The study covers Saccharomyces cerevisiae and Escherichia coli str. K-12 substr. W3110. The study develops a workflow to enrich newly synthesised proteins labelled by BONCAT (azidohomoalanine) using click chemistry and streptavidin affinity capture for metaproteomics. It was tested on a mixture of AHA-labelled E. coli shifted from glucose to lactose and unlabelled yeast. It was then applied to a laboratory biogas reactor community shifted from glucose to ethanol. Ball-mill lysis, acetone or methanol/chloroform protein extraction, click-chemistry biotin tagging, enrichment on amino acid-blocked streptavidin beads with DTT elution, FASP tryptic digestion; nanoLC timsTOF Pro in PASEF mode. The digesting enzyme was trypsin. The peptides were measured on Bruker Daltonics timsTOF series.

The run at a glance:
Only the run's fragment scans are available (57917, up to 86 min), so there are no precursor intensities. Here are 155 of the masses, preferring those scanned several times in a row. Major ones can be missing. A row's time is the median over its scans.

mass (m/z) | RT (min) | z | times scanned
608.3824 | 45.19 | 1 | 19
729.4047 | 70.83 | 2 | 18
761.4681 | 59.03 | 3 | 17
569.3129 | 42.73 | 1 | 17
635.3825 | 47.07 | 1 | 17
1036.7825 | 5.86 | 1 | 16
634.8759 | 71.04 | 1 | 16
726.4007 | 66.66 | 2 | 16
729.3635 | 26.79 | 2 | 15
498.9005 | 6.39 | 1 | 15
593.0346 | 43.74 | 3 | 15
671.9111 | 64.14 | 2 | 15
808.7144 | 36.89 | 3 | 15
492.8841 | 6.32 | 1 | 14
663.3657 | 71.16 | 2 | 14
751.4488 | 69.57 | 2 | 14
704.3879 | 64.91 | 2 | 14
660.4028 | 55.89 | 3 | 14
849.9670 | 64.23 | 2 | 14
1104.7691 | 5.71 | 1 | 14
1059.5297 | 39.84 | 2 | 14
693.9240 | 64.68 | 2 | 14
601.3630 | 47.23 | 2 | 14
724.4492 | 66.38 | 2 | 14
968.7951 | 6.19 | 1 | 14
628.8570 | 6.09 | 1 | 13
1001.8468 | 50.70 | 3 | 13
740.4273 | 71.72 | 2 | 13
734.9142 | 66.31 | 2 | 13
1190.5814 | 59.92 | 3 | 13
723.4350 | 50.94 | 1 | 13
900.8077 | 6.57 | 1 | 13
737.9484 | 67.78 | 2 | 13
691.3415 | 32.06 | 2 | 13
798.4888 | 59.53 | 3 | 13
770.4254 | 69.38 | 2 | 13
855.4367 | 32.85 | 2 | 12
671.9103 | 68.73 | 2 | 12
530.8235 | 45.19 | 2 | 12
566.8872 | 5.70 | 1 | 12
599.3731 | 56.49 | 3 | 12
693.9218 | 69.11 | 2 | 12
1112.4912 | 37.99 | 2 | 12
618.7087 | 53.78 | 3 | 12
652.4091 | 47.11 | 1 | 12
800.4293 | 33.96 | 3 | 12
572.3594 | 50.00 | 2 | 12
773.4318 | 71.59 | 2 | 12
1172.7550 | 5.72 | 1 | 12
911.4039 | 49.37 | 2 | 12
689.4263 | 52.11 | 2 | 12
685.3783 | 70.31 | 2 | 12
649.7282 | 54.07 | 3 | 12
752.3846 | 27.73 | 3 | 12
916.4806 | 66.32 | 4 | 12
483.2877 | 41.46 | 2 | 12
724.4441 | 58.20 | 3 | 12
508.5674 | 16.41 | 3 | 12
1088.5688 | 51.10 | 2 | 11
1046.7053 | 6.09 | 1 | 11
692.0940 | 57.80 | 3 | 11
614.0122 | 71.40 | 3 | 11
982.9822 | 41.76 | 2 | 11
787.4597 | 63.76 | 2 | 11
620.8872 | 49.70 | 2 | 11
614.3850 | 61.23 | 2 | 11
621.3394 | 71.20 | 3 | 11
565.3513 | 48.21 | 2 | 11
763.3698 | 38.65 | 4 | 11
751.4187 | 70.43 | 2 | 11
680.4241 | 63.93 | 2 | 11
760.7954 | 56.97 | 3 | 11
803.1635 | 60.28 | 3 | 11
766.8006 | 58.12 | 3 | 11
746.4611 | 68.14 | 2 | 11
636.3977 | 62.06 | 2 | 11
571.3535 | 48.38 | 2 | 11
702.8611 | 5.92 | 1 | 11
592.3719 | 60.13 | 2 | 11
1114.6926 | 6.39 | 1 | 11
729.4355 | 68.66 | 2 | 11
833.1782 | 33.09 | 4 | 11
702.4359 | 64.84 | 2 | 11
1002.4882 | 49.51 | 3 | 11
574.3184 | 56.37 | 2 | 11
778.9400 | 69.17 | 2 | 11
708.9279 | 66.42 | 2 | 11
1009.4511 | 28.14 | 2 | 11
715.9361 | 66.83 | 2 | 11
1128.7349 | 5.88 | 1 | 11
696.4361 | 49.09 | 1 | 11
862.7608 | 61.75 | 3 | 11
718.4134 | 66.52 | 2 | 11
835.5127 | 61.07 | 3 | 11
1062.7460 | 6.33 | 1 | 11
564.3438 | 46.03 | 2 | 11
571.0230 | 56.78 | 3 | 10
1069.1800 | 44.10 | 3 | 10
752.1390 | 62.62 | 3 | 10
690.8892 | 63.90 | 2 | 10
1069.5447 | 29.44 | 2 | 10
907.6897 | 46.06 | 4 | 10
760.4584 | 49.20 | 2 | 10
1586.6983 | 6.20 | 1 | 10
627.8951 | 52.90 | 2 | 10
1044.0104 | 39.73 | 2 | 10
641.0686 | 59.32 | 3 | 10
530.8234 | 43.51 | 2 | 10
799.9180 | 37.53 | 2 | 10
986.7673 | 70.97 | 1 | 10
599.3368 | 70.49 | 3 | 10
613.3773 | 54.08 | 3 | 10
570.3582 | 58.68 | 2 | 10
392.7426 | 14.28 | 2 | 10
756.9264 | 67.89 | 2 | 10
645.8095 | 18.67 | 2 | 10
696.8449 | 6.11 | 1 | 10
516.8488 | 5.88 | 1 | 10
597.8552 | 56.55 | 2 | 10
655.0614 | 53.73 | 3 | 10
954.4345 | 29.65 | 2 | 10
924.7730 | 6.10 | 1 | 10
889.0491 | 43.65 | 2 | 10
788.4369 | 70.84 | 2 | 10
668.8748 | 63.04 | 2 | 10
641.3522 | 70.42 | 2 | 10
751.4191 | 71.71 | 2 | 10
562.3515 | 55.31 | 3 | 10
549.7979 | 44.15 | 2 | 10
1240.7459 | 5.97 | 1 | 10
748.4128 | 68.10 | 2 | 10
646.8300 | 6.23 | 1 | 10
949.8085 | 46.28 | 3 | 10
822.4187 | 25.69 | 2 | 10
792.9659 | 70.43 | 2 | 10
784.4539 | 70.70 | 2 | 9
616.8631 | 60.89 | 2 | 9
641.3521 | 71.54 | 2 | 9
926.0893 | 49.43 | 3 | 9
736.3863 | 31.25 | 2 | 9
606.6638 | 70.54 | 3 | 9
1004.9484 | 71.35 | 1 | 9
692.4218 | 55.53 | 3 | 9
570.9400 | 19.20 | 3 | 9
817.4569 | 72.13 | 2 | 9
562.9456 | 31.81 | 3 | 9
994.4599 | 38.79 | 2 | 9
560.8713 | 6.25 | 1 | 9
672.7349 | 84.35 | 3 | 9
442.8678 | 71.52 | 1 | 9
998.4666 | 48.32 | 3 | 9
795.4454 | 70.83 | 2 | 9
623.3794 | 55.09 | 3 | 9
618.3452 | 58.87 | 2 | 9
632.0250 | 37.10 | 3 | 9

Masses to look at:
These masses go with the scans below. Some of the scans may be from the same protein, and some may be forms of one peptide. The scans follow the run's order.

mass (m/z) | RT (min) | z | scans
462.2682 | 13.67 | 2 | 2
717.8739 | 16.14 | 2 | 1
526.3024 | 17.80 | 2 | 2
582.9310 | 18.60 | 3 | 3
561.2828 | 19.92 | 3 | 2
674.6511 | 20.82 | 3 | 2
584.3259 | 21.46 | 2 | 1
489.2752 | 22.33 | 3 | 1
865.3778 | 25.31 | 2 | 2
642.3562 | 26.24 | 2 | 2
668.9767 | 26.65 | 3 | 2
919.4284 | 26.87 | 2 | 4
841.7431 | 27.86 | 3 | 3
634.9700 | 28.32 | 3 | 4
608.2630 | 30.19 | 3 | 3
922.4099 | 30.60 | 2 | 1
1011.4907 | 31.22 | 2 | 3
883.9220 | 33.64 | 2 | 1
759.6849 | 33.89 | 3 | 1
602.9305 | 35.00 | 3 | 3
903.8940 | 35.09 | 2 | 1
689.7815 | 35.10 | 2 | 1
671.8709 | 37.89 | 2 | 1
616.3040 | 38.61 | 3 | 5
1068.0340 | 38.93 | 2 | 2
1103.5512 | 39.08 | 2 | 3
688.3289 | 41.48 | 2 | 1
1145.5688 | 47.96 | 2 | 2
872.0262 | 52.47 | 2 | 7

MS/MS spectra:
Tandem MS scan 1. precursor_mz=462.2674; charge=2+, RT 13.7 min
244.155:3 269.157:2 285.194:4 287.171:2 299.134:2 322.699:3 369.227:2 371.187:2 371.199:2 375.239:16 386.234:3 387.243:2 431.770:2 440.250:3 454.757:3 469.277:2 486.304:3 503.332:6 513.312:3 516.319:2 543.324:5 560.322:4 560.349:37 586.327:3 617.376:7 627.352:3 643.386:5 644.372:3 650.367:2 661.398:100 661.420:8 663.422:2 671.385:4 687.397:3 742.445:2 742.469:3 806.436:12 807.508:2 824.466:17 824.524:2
Peptide: VYTGKVTR (prob. 0.99)
Interpreted peaks: 285.194 is internal GKV, 287.171 is internal TGK, 375.239 is y(3), 486.304 is y(4)-NH3, 503.332 is y(4), 543.324 is y(5)-NH3, 560.349 is y(5), 643.386 is y(6)-H2O, 644.372 is y(6)-NH3, 661.398 is y(6), 806.436 is y(7)-H2O, 824.466 is y(7)

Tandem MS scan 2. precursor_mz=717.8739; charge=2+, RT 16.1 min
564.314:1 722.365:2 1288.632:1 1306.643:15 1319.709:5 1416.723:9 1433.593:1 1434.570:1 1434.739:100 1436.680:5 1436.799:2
Peptide: DVATGGRVDRFNK (prob. 0.90)
Interpreted peaks: 564.314 is y(4), 1288.632 is b(12), 1319.709 is y(12), 1434.739 is precursor

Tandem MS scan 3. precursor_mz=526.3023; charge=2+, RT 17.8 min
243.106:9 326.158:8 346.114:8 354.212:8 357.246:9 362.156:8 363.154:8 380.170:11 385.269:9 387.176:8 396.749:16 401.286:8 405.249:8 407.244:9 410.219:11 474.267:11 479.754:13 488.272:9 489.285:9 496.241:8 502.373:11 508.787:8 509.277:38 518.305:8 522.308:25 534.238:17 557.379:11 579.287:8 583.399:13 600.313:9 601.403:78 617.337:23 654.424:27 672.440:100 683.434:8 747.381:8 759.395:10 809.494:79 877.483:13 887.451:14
Peptide: NQHATVLIR (prob. 0.99)
Interpreted peaks: 243.106 is b(2), 326.158 is b(6)++, 362.156 is b(3)-H2O, 380.170 is b(3), 401.286 is y(3), 405.249 is y(7)++, 534.238 is b(5)-H2O, 583.399 is y(5)-H2O, 601.403 is y(5), 654.424 is y(6)-H2O, 672.440 is y(6), 747.381 is b(7)-NH3, 809.494 is y(7), 877.483 is b(8)

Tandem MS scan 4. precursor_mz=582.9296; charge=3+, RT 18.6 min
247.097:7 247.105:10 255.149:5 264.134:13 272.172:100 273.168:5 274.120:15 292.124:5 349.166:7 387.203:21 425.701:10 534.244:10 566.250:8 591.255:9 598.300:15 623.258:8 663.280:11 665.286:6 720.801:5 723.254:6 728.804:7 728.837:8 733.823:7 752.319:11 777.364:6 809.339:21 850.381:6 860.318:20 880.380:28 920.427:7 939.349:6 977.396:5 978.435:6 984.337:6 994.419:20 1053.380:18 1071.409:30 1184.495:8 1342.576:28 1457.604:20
Peptide: QYLPNHNAGSYDDPR (prob. 0.99)
Interpreted peaks: 255.149 is y(2)-NH3, 264.134 is a(2), 272.172 is y(2), 274.120 is b(2)-H2O, 292.124 is b(2), 387.203 is y(3), 425.701 is b(7)-NH3++, 534.244 is internal PNHNA, 566.250 is y(10)++, 598.300 is b(5)-H2O, 623.258 is y(11)++, 663.280 is y(12)-NH3++, 665.286 is y(5), 752.319 is y(6), 809.339 is y(7), 850.381 is b(7)-NH3, 880.380 is y(8), 920.427 is b(8)-H2O, 977.396 is y(9)-NH3, 978.435 is b(9)-NH3, 994.419 is y(9), 1342.576 is y(12), 1457.604 is b(13)-H2O

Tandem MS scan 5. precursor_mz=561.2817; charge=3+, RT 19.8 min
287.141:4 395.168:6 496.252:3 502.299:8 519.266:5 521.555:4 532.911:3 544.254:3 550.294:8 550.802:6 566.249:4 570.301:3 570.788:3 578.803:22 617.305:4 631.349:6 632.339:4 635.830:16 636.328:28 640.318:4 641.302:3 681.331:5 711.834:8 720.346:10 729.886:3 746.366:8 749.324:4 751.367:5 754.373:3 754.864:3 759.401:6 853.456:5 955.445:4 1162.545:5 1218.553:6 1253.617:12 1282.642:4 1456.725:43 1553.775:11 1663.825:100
Peptide: QPWNGPSRQEVVER (prob. 0.99)
Interpreted peaks: 395.168 is b(3)-NH3, 502.299 is y(4), 550.294 is y(9)++, 570.301 is y(10)-NH3++, 578.803 is y(10)++, 631.349 is y(5), 635.830 is y(11)++, 640.318 is b(11)++, 681.331 is b(12)-NH3++, 720.346 is y(12)-NH3++, 749.324 is b(7)-H2O, 754.373 is b(13)++, 759.401 is y(6), 1162.545 is b(10)-H2O, 1253.617 is y(11)-NH3, 1456.725 is y(12), 1553.775 is y(13)

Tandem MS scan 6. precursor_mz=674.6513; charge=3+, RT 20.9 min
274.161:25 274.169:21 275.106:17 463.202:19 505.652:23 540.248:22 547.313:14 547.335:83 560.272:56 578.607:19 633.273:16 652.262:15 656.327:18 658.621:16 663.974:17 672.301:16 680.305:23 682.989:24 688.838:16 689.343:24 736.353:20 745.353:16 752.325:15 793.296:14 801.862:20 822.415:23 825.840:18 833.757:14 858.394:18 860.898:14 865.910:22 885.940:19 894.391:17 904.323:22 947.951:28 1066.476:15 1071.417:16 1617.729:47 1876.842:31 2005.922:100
Peptide: QYLPNHNAGSYDDPRFK (prob. 0.60)
Interpreted peaks: 274.169 is y(4)++, 275.106 is b(2)-NH3, 463.202 is internal PNHN, 547.335 is y(4), 736.353 is b(6)-NH3, 752.325 is y(13)-NH3++, 865.910 is y(15)++, 1066.476 is y(9)-H2O, 1617.729 is y(14), 1876.842 is y(16)-NH3

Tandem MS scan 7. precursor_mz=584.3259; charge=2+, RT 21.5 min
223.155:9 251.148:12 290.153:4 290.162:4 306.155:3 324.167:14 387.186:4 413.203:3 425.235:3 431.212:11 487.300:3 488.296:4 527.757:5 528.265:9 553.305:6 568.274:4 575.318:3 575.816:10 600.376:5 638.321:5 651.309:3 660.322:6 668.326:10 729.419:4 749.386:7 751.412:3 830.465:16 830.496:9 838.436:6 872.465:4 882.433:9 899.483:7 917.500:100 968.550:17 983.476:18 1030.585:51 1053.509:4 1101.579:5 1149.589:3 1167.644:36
Peptide: HLSTEIIQAR (prob. 0.99)
Interpreted peaks: 223.155 is a(2), 251.148 is b(2), 431.212 is internal LSTE, 487.300 is y(4), 568.274 is b(5), 575.318 is precursor-H2O++, 575.816 is precursor-NH3++, 600.376 is y(5), 729.419 is y(6), 830.465 is y(7), 899.483 is y(8)-H2O, 917.500 is y(8), 1030.585 is y(9), 1167.644 is precursor

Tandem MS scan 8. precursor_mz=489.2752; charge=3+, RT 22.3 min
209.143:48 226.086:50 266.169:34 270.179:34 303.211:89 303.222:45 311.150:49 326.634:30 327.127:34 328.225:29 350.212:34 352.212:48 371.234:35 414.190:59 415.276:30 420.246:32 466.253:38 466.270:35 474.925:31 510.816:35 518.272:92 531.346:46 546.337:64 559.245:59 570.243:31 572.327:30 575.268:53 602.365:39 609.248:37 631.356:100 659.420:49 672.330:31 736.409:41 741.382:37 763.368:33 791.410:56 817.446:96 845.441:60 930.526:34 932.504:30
Peptide: EGLVHISQIADKR (prob. 0.90)
Interpreted peaks: 270.179 is internal GLV, 303.211 is y(2), 518.272 is b(5)-H2O, 602.365 is y(5), 631.356 is b(6)-H2O, 817.446 is y(7), 930.526 is y(8)

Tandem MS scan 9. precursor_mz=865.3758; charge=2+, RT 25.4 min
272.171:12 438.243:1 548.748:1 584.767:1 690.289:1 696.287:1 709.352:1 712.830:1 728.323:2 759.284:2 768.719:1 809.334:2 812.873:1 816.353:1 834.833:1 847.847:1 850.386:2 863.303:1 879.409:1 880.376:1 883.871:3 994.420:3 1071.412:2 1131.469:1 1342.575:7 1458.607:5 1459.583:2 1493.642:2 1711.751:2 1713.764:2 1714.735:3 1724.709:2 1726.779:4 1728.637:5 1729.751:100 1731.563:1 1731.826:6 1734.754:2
Against scan 4, this peptide measures about 17.03 Da lighter. The peaks in common include scan 4's y(2), y(7), y(8), y(9) and y(12).
Peptide: (-17.03)-QYLPNHNAGSYDDPR (prob. 0.99)
Interpreted peaks: 272.171 is y(2), 728.323 is y(13)++, 809.334 is y(7), 850.386 is b(7), 880.376 is y(8), 994.420 is y(9), 1131.469 is y(10), 1342.575 is y(12), 1458.607 is b(13), 1729.751 is precursor

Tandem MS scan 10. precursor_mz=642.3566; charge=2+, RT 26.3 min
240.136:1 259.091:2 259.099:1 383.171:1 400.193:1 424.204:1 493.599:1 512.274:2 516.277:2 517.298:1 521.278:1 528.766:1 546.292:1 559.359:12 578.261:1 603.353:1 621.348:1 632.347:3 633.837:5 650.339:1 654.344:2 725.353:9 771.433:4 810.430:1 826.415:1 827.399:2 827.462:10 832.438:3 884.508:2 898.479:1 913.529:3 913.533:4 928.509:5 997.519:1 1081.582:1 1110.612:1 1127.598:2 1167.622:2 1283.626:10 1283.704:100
Peptide: RNELPDTLGLR (prob. 0.99)
Interpreted peaks: 383.171 is b(3)-NH3, 400.193 is b(3), 546.292 is b(10)-H2O++, 559.359 is y(5), 633.837 is precursor-NH3++, 725.353 is b(6), 771.433 is y(7), 826.415 is b(7), 884.508 is y(8), 1127.598 is y(10), 1283.704 is precursor

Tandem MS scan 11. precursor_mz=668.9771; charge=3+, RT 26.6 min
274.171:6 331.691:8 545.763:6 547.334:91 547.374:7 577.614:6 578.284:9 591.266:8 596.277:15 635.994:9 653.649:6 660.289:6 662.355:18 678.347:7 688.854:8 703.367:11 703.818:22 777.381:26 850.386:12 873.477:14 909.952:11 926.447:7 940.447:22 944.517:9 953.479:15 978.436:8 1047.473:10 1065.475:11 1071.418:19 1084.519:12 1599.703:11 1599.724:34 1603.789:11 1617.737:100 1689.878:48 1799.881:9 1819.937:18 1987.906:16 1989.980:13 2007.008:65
Compared with scan 9, the neutral mass is about 275.17 Da heavier. Recurring here: that scan's b(7). Shifted by that mass: that scan's y(2) to 547.334 (y(4) here), y(7) to 1084.519 (y(9) here), y(12) to 1617.737 (y(14) here).
Peptide: (-17.03)-QYLPNHNAGSYDDPRFK (prob. 0.99)
Interpreted peaks: 274.171 is y(4)++, 331.691 is y(5)++, 547.334 is y(4), 577.614 is y(15)+++, 578.284 is y(10)++, 591.266 is internal PNHNAG, 662.355 is y(5), 703.818 is y(12)++, 777.381 is y(6), 850.386 is b(7), 940.447 is y(7), 978.436 is b(9), 1047.473 is b(10)-H2O, 1065.475 is b(10), 1084.519 is y(9), 1599.724 is y(14)-H2O, 1617.737 is y(14)

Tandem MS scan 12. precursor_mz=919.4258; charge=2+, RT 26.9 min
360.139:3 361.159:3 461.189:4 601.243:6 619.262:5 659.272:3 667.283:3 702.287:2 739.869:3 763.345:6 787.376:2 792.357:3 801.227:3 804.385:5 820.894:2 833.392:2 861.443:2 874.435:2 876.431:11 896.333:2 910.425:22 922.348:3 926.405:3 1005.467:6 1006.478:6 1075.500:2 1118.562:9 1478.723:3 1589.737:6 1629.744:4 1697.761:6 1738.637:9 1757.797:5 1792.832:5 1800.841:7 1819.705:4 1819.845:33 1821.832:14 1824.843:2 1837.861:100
Peptide: TEETGTTIEIEDDGTVK (prob. 0.99)
Interpreted peaks: 360.139 is b(3), 461.189 is b(4), 601.243 is b(6)-H2O, 619.262 is b(6), 702.287 is b(7)-H2O, 739.869 is y(14)++, 763.345 is y(7), 804.385 is y(15)++, 833.392 is b(8), 876.431 is y(8), 910.425 is precursor-H2O++, 1005.467 is y(9), 1006.478 is y(9) 13C, 1075.500 is b(10), 1118.562 is y(10), 1478.723 is y(14), 1589.737 is y(15)-H2O, 1837.861 is precursor

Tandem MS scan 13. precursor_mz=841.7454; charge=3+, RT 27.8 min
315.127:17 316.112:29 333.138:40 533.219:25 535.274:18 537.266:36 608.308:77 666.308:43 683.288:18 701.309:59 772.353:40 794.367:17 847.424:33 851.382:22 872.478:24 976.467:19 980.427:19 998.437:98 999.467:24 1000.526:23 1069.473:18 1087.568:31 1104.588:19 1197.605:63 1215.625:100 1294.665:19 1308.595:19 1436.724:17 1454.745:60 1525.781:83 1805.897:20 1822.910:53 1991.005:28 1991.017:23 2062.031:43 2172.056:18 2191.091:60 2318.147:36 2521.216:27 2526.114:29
Peptide: LSIKEATEQSQPAAAPEAPAAEQGE (prob. 0.90)
Interpreted peaks: 315.127 is y(3)-H2O, 316.112 is y(3)-NH3, 333.138 is y(3), 533.219 is y(5), 535.274 is b(10)-H2O++, 537.266 is internal PAAAPE, 608.308 is b(11)++, 683.288 is y(7)-H2O, 701.309 is y(7), 772.353 is y(8), 872.478 is b(8), 980.427 is y(10)-H2O, 998.437 is y(10), 1000.526 is b(9), 1069.473 is y(11), 1087.568 is b(10), 1197.605 is b(11)-H2O, 1215.625 is b(11), 1294.665 is b(12)-H2O, 1308.595 is y(14), 1436.724 is b(14)-H2O, 1454.745 is b(14), 1525.781 is b(15), 1805.897 is b(18)-NH3, 1822.910 is b(18), 1991.005 is b(20), 2062.031 is b(21), 2191.091 is b(22)

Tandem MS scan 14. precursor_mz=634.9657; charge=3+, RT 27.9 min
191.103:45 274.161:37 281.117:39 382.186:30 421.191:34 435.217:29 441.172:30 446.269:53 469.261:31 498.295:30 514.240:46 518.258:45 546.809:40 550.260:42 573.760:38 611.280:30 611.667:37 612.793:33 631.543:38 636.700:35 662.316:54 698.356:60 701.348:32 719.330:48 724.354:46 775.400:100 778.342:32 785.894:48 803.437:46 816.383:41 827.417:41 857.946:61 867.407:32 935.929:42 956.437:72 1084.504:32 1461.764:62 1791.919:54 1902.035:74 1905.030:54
Peptide: NGVC(+57.02)FLQQEEAIDSHR (prob. 0.90)
Interpreted peaks: 191.103 is y(3)-H2O++, 382.186 is y(3)-NH3, 514.240 is y(4), 698.356 is y(6), 827.417 is y(7), 956.437 is y(8), 1084.504 is y(9)

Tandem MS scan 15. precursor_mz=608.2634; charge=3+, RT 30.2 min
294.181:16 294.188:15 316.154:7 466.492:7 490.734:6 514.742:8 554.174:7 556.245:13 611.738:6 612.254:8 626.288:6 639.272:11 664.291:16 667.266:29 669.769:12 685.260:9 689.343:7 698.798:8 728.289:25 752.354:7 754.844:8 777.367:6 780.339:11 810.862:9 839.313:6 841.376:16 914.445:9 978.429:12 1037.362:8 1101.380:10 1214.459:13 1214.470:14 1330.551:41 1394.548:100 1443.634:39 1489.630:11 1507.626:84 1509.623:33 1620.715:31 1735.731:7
Peptide: SDILGDEDHLGDM(+15.99)DFK (prob. 0.99)
Interpreted peaks: 294.181 is y(2), 316.154 is b(3), 556.245 is y(4), 664.291 is y(6)-CH4SO, 698.798 is b(13)-H2O++, 728.289 is y(6), 810.862 is y(14)++, 841.376 is y(7), 978.429 is y(8), 1330.551 is y(12)-CH4SO, 1394.548 is y(12), 1443.634 is y(13)-CH4SO, 1489.630 is y(13)-H2O, 1507.626 is y(13), 1620.715 is y(14), 1735.731 is y(15)

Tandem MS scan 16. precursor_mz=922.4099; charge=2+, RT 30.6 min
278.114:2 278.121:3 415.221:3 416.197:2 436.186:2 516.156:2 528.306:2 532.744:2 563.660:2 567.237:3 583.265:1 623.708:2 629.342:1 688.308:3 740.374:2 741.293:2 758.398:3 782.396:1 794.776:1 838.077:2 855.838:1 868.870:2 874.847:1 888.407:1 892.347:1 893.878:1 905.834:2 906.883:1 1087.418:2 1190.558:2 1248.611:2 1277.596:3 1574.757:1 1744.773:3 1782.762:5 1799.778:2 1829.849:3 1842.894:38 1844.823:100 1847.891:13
Peptide: VVSEITESNGSSSMASVC(+57.02) (prob. 0.90)
Interpreted peaks: 278.114 is y(2), 415.221 is b(4), 436.186 is y(4), 528.306 is b(5), 567.237 is y(5), 740.374 is b(7)-H2O, 741.293 is y(7), 758.398 is b(7), 1190.558 is b(12), 1277.596 is b(13), 1744.773 is y(17)

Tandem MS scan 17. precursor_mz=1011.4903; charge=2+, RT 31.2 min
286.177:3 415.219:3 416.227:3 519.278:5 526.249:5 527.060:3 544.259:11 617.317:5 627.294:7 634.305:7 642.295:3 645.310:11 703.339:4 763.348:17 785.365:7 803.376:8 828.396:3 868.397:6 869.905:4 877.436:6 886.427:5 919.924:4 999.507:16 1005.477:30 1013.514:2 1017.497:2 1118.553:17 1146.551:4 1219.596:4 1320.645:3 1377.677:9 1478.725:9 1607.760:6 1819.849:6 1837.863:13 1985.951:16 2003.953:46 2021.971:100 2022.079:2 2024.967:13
Relative to scan 12, this peptide measures about 184.13 Da heavier. Shared peaks include that scan's y(7), y(9), y(10) and y(14). Shifted by that mass: that scan's b(3) to 544.259 (b(5) here), b(4) to 645.310 (b(6) here), b(6) to 803.376 (b(8) here).
Peptide: ALTEETGTTIEIEDDGTVK (prob. 0.99)
Interpreted peaks: 286.177 is b(3), 415.219 is b(4), 519.278 is y(5), 526.249 is b(5)-H2O, 544.259 is b(5), 617.317 is a(6), 627.294 is b(6)-H2O, 634.305 is y(6), 645.310 is b(6), 763.348 is y(7), 785.365 is b(8)-H2O, 803.376 is b(8), 886.427 is b(9)-H2O, 999.507 is b(10)-H2O, 1005.477 is y(9), 1017.497 is b(10), 1118.553 is y(10), 1146.551 is b(11), 1219.596 is y(11), 1320.645 is y(12), 1377.677 is y(13), 1478.725 is y(14), 1607.760 is y(15), 1819.849 is y(17)-H2O, 1837.863 is y(17), 2021.971 is precursor

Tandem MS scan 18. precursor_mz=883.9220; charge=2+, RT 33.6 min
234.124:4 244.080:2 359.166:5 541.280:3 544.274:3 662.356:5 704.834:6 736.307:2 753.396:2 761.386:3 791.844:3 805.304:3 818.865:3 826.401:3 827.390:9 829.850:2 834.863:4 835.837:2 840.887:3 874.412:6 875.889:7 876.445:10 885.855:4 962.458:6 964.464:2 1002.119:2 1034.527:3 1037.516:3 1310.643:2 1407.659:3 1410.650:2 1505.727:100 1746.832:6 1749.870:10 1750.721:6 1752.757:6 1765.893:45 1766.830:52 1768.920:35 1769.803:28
Peptide: unassigned

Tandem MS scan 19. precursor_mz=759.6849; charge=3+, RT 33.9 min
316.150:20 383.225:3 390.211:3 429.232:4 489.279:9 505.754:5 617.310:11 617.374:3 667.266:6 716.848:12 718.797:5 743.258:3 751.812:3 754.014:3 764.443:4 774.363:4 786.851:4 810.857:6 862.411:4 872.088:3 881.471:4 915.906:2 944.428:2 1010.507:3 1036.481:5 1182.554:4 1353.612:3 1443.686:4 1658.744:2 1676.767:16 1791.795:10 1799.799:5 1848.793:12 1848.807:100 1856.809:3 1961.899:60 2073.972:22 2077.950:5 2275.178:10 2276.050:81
Against scan 15, the neutral mass is about 454.26 Da heavier. Shared peaks include scan 15's b(3). Shifted by that mass: that scan's y(4) to 1010.507 (y(9) here), y(6) to 1182.554 (y(11) here), y(12) to 1848.807 (y(17) here), y(13) to 1961.899 (y(18) here).
Peptide: SDILGDEDHLGDMDFKVAGSR (prob. 0.99)
Interpreted peaks: 316.150 is b(3), 390.211 is y(4), 429.232 is b(4), 489.279 is y(5), 505.754 is y(9)++, 617.374 is y(6), 716.848 is y(13)++, 754.014 is precursor-NH3+++, 764.443 is y(7), 774.363 is y(14)++, 915.906 is y(17)-H2O++, 944.428 is b(17)++, 1010.507 is y(9), 1182.554 is y(11), 1658.744 is y(15)-H2O, 1676.767 is y(15), 1791.795 is y(16), 1848.807 is y(17), 1961.899 is y(18)

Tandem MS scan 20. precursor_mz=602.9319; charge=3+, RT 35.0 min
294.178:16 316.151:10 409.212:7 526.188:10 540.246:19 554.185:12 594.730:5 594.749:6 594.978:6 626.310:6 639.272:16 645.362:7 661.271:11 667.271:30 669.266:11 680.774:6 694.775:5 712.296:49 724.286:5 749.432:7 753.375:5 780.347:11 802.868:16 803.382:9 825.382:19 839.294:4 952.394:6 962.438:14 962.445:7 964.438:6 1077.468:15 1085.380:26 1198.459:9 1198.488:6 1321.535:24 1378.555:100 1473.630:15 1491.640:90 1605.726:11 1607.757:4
Relative to scan 15, this peptide measures about 15.99 Da lighter. Shared peaks include that scan's b(3) and y(2). Shifted by that mass: that scan's y(4) to 540.246, y(6) to 712.296, y(7) to 825.382, y(8) to 962.438, y(12) to 1378.555.
Peptide: SDILGDEDHLGDMDFK (prob. 0.99)
Interpreted peaks: 294.178 is y(2), 316.151 is b(3), 409.212 is y(3), 540.246 is y(4), 594.749 is y(10)-H2O++, 661.271 is y(11)++, 680.774 is y(12)-H2O++, 712.296 is y(6), 802.868 is y(14)++, 825.382 is y(7), 962.438 is y(8), 1077.468 is y(9), 1321.535 is y(11), 1378.555 is y(12), 1473.630 is y(13)-H2O, 1491.640 is y(13)

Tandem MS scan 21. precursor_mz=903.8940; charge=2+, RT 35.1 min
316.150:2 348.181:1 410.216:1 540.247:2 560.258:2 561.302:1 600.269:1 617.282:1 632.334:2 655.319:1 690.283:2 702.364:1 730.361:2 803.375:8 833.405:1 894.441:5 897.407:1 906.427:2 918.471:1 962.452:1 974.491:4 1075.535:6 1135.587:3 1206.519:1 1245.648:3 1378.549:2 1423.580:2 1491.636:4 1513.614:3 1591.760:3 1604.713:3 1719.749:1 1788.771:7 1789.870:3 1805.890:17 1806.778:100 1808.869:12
The same neutral mass as scan 20, in a different charge state and at about the same time. Recurring here: that scan's b(3), y(4), y(8), y(12) and y(13).
Peptide: SDILGDEDHLGDMDFK (prob. 0.90)
Interpreted peaks: 316.150 is b(3), 540.247 is y(4), 962.452 is y(8), 1206.519 is y(10), 1378.549 is y(12), 1491.636 is y(13), 1513.614 is b(14), 1604.713 is y(14), 1719.749 is y(15), 1806.778 is precursor

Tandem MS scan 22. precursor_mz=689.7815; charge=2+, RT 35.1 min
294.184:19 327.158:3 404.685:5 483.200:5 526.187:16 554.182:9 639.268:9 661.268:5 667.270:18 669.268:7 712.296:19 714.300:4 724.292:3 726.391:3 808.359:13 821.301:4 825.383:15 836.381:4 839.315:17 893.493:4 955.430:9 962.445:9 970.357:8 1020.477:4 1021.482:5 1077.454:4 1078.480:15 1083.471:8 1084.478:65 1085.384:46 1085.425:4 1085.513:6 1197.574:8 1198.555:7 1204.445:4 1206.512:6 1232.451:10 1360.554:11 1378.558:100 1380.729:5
Relative to scan 21, this peptide measures about 428.22 Da lighter. The peaks in common include that scan's y(8) and y(10). Shifted by that mass: that scan's b(14) to 1085.384 (b(10) here).
Peptide: GDEDHLGDMDFK (prob. 0.99)
Interpreted peaks: 294.184 is y(2), 404.685 is y(7)-NH3++, 526.187 is a(5), 554.182 is b(5), 661.268 is y(11)++, 667.270 is b(6), 712.296 is y(6), 724.292 is b(7), 808.359 is y(7)-NH3, 821.301 is b(8)-H2O, 825.383 is y(7), 839.315 is b(8), 962.445 is y(8), 970.357 is b(9), 1077.454 is y(9), 1085.384 is b(10), 1206.512 is y(10), 1232.451 is b(11), 1378.558 is precursor

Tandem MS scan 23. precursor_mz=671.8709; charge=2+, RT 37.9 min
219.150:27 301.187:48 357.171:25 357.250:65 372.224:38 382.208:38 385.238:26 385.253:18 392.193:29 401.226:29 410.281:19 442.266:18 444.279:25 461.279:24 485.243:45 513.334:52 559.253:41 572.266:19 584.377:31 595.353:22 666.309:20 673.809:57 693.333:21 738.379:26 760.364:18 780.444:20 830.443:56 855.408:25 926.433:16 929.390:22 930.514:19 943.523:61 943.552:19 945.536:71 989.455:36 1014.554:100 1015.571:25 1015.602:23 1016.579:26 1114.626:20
Peptide: GASLALMDAGVPIK (prob. 0.90)
Interpreted peaks: 357.250 is y(3), 382.208 is b(5)-H2O, 513.334 is y(5), 584.377 is y(6), 830.443 is y(8), 943.523 is y(9), 1014.554 is y(10)

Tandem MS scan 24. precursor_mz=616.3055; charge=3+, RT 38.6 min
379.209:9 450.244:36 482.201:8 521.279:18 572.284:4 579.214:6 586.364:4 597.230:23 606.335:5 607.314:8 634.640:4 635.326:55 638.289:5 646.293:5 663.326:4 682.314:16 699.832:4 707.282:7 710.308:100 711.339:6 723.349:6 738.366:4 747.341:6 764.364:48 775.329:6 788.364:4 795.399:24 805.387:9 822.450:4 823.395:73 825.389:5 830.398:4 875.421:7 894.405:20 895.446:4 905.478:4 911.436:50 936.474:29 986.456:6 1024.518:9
Peptide: TDHQDLIIFENAAFGR (prob. 0.99)
Interpreted peaks: 379.209 is y(3), 450.244 is y(4), 482.201 is b(4), 521.279 is y(5), 579.214 is b(5)-H2O, 597.230 is b(5), 635.326 is y(6), 682.314 is a(6), 710.308 is b(6), 747.341 is y(7)-NH3, 764.364 is y(7), 795.399 is a(7), 805.387 is b(7)-H2O, 823.395 is b(7), 894.405 is y(8)-NH3, 911.436 is y(8), 936.474 is b(8), 1024.518 is y(9)

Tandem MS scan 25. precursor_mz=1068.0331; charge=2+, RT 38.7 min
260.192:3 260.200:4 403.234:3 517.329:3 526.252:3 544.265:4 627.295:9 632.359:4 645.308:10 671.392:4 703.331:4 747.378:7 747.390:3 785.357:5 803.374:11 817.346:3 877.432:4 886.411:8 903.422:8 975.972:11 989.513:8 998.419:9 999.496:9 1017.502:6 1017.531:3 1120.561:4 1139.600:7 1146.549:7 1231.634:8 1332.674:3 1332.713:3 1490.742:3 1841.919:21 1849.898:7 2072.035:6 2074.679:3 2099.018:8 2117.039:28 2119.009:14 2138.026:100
Compared with scan 17, this peptide measures about 113.09 Da heavier. Shared peaks include scan 17's b(5), b(6), b(8), b(10) and b(11). Shifted by that mass: scan 17's y(5) to 632.359 (y(6) here), y(6) to 747.390 (y(7) here), y(10) to 1231.634 (y(11) here), y(11) to 1332.674 (y(12) here), y(13) to 1490.742 (y(14) here).
Peptide: ALTEETGTTIEIEDDGTVKI (prob. 0.99)
Interpreted peaks: 260.200 is y(2), 517.329 is y(5), 526.252 is b(5)-H2O, 544.265 is b(5), 627.295 is b(6)-H2O, 632.359 is y(6), 645.308 is b(6), 747.390 is y(7), 785.357 is b(8)-H2O, 803.374 is b(8), 886.411 is b(9)-H2O, 975.972 is y(18)++, 989.513 is y(9), 999.496 is b(10)-H2O, 1017.502 is b(10), 1146.549 is b(11), 1231.634 is y(11), 1332.674 is y(12), 1490.742 is y(14), 1849.898 is y(17)

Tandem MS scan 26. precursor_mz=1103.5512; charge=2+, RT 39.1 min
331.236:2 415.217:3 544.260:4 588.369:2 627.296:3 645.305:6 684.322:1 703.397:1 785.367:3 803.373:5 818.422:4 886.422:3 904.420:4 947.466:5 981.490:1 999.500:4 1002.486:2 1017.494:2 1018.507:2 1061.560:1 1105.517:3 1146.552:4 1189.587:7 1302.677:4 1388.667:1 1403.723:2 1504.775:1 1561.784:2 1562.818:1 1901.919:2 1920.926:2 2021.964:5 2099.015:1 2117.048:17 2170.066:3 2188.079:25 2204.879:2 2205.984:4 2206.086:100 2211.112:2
Against scan 25, the neutral mass is about 71.04 Da heavier. Recurring here: scan 25's b(5), b(6), b(8), b(10) and b(11). Shifted by that mass: that scan's y(2) to 331.236 (y(3) here), y(5) to 588.369 (y(6) here), y(6) to 703.397 (y(7) here), y(7) to 818.422 (y(8) here), y(11) to 1302.677 (y(12) here).
Peptide: ALTEETGTTIEIEDDGTVKIA (prob. 0.99)
Interpreted peaks: 331.236 is y(3), 415.217 is b(4), 544.260 is b(5), 588.369 is y(6), 627.296 is b(6)-H2O, 645.305 is b(6), 684.322 is b(7)-H2O, 703.397 is y(7), 785.367 is b(8)-H2O, 803.373 is b(8), 818.422 is y(8), 886.422 is b(9)-H2O, 904.420 is b(9), 947.466 is y(9), 999.500 is b(10)-H2O, 1002.486 is b(19)++, 1017.494 is b(10), 1018.507 is b(10) 13C, 1146.552 is b(11), 1189.587 is y(11), 1302.677 is y(12), 1388.667 is b(13), 1403.723 is y(13), 1504.775 is y(14), 1561.784 is y(15), 1920.926 is y(18), 2021.964 is y(19), 2099.015 is b(20)-H2O, 2117.048 is b(20), 2206.086 is precursor

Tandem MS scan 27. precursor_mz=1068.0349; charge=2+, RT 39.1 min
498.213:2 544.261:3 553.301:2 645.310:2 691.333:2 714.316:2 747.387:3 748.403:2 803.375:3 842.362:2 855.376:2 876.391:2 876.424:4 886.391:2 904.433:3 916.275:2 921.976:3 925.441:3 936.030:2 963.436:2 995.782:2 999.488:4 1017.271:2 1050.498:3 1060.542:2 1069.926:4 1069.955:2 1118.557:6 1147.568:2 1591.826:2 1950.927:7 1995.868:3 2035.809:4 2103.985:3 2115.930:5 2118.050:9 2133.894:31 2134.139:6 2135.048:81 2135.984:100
Same precursor as scan 25 and at about the same time. The peaks in common include scan 25's b(5), b(6), b(8) and y(7).
Peptide: ALTEETGTTIEIEDDGTVKI (prob. 0.90)
Interpreted peaks: 544.261 is b(5), 645.310 is b(6), 747.387 is y(7), 803.375 is b(8), 876.424 is y(8), 904.433 is b(9), 925.441 is y(17)++, 999.488 is b(10)-H2O, 1118.557 is y(10), 1591.826 is y(15), 1950.927 is y(18), 2135.048 is precursor

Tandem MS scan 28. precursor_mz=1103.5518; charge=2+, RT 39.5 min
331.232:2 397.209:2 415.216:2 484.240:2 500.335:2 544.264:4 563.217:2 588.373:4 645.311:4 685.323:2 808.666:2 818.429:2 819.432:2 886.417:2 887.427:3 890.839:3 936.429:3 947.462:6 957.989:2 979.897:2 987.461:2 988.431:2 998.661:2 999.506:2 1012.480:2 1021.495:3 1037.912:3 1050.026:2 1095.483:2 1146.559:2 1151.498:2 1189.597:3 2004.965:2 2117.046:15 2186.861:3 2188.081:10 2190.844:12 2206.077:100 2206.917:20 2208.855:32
Same precursor as scan 26 and at about the same time. The peaks in common include that scan's b(6), b(11), b(20), y(3), y(6), y(8), y(9) and y(11).
Peptide: ALTEETGTTIEIEDDGTVKIA (prob. 0.99)
Interpreted peaks: 331.232 is y(3), 397.209 is b(4)-H2O, 415.216 is b(4), 544.264 is b(5), 588.373 is y(6), 645.311 is b(6), 818.429 is y(8), 886.417 is b(9)-H2O, 887.427 is y(17)-H2O++, 947.462 is y(9), 999.506 is b(10)-H2O, 1050.026 is b(20)-H2O++, 1146.559 is b(11), 1189.597 is y(11), 2004.965 is y(19)-NH3, 2117.046 is b(20)

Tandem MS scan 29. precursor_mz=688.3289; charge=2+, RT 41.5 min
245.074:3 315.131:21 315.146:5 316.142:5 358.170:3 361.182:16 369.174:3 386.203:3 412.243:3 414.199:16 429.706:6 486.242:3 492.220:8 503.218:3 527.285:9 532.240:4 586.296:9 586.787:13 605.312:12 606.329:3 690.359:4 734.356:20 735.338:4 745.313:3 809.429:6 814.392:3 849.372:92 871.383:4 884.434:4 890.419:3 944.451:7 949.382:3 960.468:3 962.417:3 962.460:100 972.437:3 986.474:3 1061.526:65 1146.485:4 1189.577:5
Peptide: DAQVLDELMGER (prob. 0.99)
Interpreted peaks: 245.074 is internal DE, 315.131 is b(3), 361.182 is y(3), 386.203 is a(4), 414.199 is b(4), 492.220 is y(4), 527.285 is b(5), 586.296 is y(10)-H2O++, 586.787 is y(10)-NH3++, 605.312 is y(5), 734.356 is y(6), 849.372 is y(7), 884.434 is b(8), 944.451 is y(8)-H2O, 962.460 is y(8), 1061.526 is y(9), 1189.577 is y(10)

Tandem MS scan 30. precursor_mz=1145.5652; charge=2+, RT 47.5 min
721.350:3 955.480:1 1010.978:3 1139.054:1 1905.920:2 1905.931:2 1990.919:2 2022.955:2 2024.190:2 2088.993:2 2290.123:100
Peptide: LGVDPLTC(+57.02)VALEDSVN(+0.98)GMIASK (prob. 0.50)
Interpreted peaks: 721.350 is y(7), 955.480 is b(9), 1010.978 is y(19)++, 1905.931 is y(18), 2290.123 is precursor

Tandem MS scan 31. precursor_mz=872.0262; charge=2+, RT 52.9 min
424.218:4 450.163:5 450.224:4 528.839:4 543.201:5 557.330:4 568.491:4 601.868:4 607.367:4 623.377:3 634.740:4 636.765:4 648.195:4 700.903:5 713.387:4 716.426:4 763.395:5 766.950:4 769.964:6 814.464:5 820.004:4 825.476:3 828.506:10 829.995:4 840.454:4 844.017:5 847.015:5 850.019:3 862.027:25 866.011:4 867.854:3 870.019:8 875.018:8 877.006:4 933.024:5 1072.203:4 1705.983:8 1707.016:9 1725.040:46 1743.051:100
Peptide: unassigned

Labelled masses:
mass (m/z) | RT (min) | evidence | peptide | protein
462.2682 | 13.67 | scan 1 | VYTGKVTR | pnp
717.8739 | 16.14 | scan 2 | DVATGGRVDRFNK | rpmE
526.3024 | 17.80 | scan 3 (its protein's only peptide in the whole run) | NQHATVLIR | coaD (rests on one peptide)
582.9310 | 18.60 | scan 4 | QYLPNHNAGSYDDPR | speE
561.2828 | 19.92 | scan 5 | QPWNGPSRQEVVER | hxpB
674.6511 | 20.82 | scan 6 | QYLPNHNAGSYDDPRFK (uncertain) | speE, if the peptide is right
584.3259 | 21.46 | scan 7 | HLSTEIIQAR | speE
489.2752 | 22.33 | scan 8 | EGLVHISQIADKR | pnp
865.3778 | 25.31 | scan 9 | (-17.03)-QYLPNHNAGSYDDPR | speE
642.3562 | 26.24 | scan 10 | RNELPDTLGLR | hxpB
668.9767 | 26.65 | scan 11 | (-17.03)-QYLPNHNAGSYDDPRFK | speE
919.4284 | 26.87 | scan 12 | TEETGTTIEIEDDGTVK | pnp
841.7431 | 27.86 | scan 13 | LSIKEATEQSQPAAAPEAPAAEQGE | pnp
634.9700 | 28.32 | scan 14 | NGVC(+57.02)FLQQEEAIDSHR | speE
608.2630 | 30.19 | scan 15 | SDILGDEDHLGDM(+15.99)DFK | pnp
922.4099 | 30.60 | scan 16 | VVSEITESNGSSSMASVC(+57.02) | pnp
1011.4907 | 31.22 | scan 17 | ALTEETGTTIEIEDDGTVK | pnp
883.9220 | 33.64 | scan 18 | unlabelled | -
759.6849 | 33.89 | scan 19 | SDILGDEDHLGDMDFKVAGSR | pnp
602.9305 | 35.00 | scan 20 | SDILGDEDHLGDMDFK | pnp
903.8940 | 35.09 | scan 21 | SDILGDEDHLGDMDFK | pnp
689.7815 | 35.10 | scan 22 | GDEDHLGDMDFK | pnp
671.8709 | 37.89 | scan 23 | GASLALMDAGVPIK | pnp
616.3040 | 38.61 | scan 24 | TDHQDLIIFENAAFGR | speE
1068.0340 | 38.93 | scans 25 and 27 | ALTEETGTTIEIEDDGTVKI | pnp
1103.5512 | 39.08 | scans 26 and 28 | ALTEETGTTIEIEDDGTVKIA | pnp
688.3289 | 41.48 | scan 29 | DAQVLDELMGER | pnp
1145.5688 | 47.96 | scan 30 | LGVDPLTC(+57.02)VALEDSVN(+0.98)GMIASK (uncertain) | hxpB, if the peptide is right
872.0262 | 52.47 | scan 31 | unlabelled | -

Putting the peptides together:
- Scans 1, 8, 12, 13, 15, 16, 17, 19, 20, 21, 22, 23, 25, 26, 27, 28 and 29: 13 peptides of Polyribonucleotide nucleotidyltransferase (pnp, Q8X9M3). These scans cover residues 361-372, 427-458, 479-499, 578-598, 624-631, 646-658 and 687-711 of its 711 residues.
- Scans 4, 7, 9, 11, 14 and 24: 5 peptides of Polyamine aminopropyltransferase (speE, P66834). These scans cover residues 30-45, 119-135, 192-207 and 244-253 of its 288 residues. Scan 6 may belong here too.
- Scans 5 and 10: 2 peptides of Hexitol phosphatase B (hxpB, Q7ADF8). These scans cover residues 43-53 and 65-78 of its 222 residues. Scan 30 may belong here too.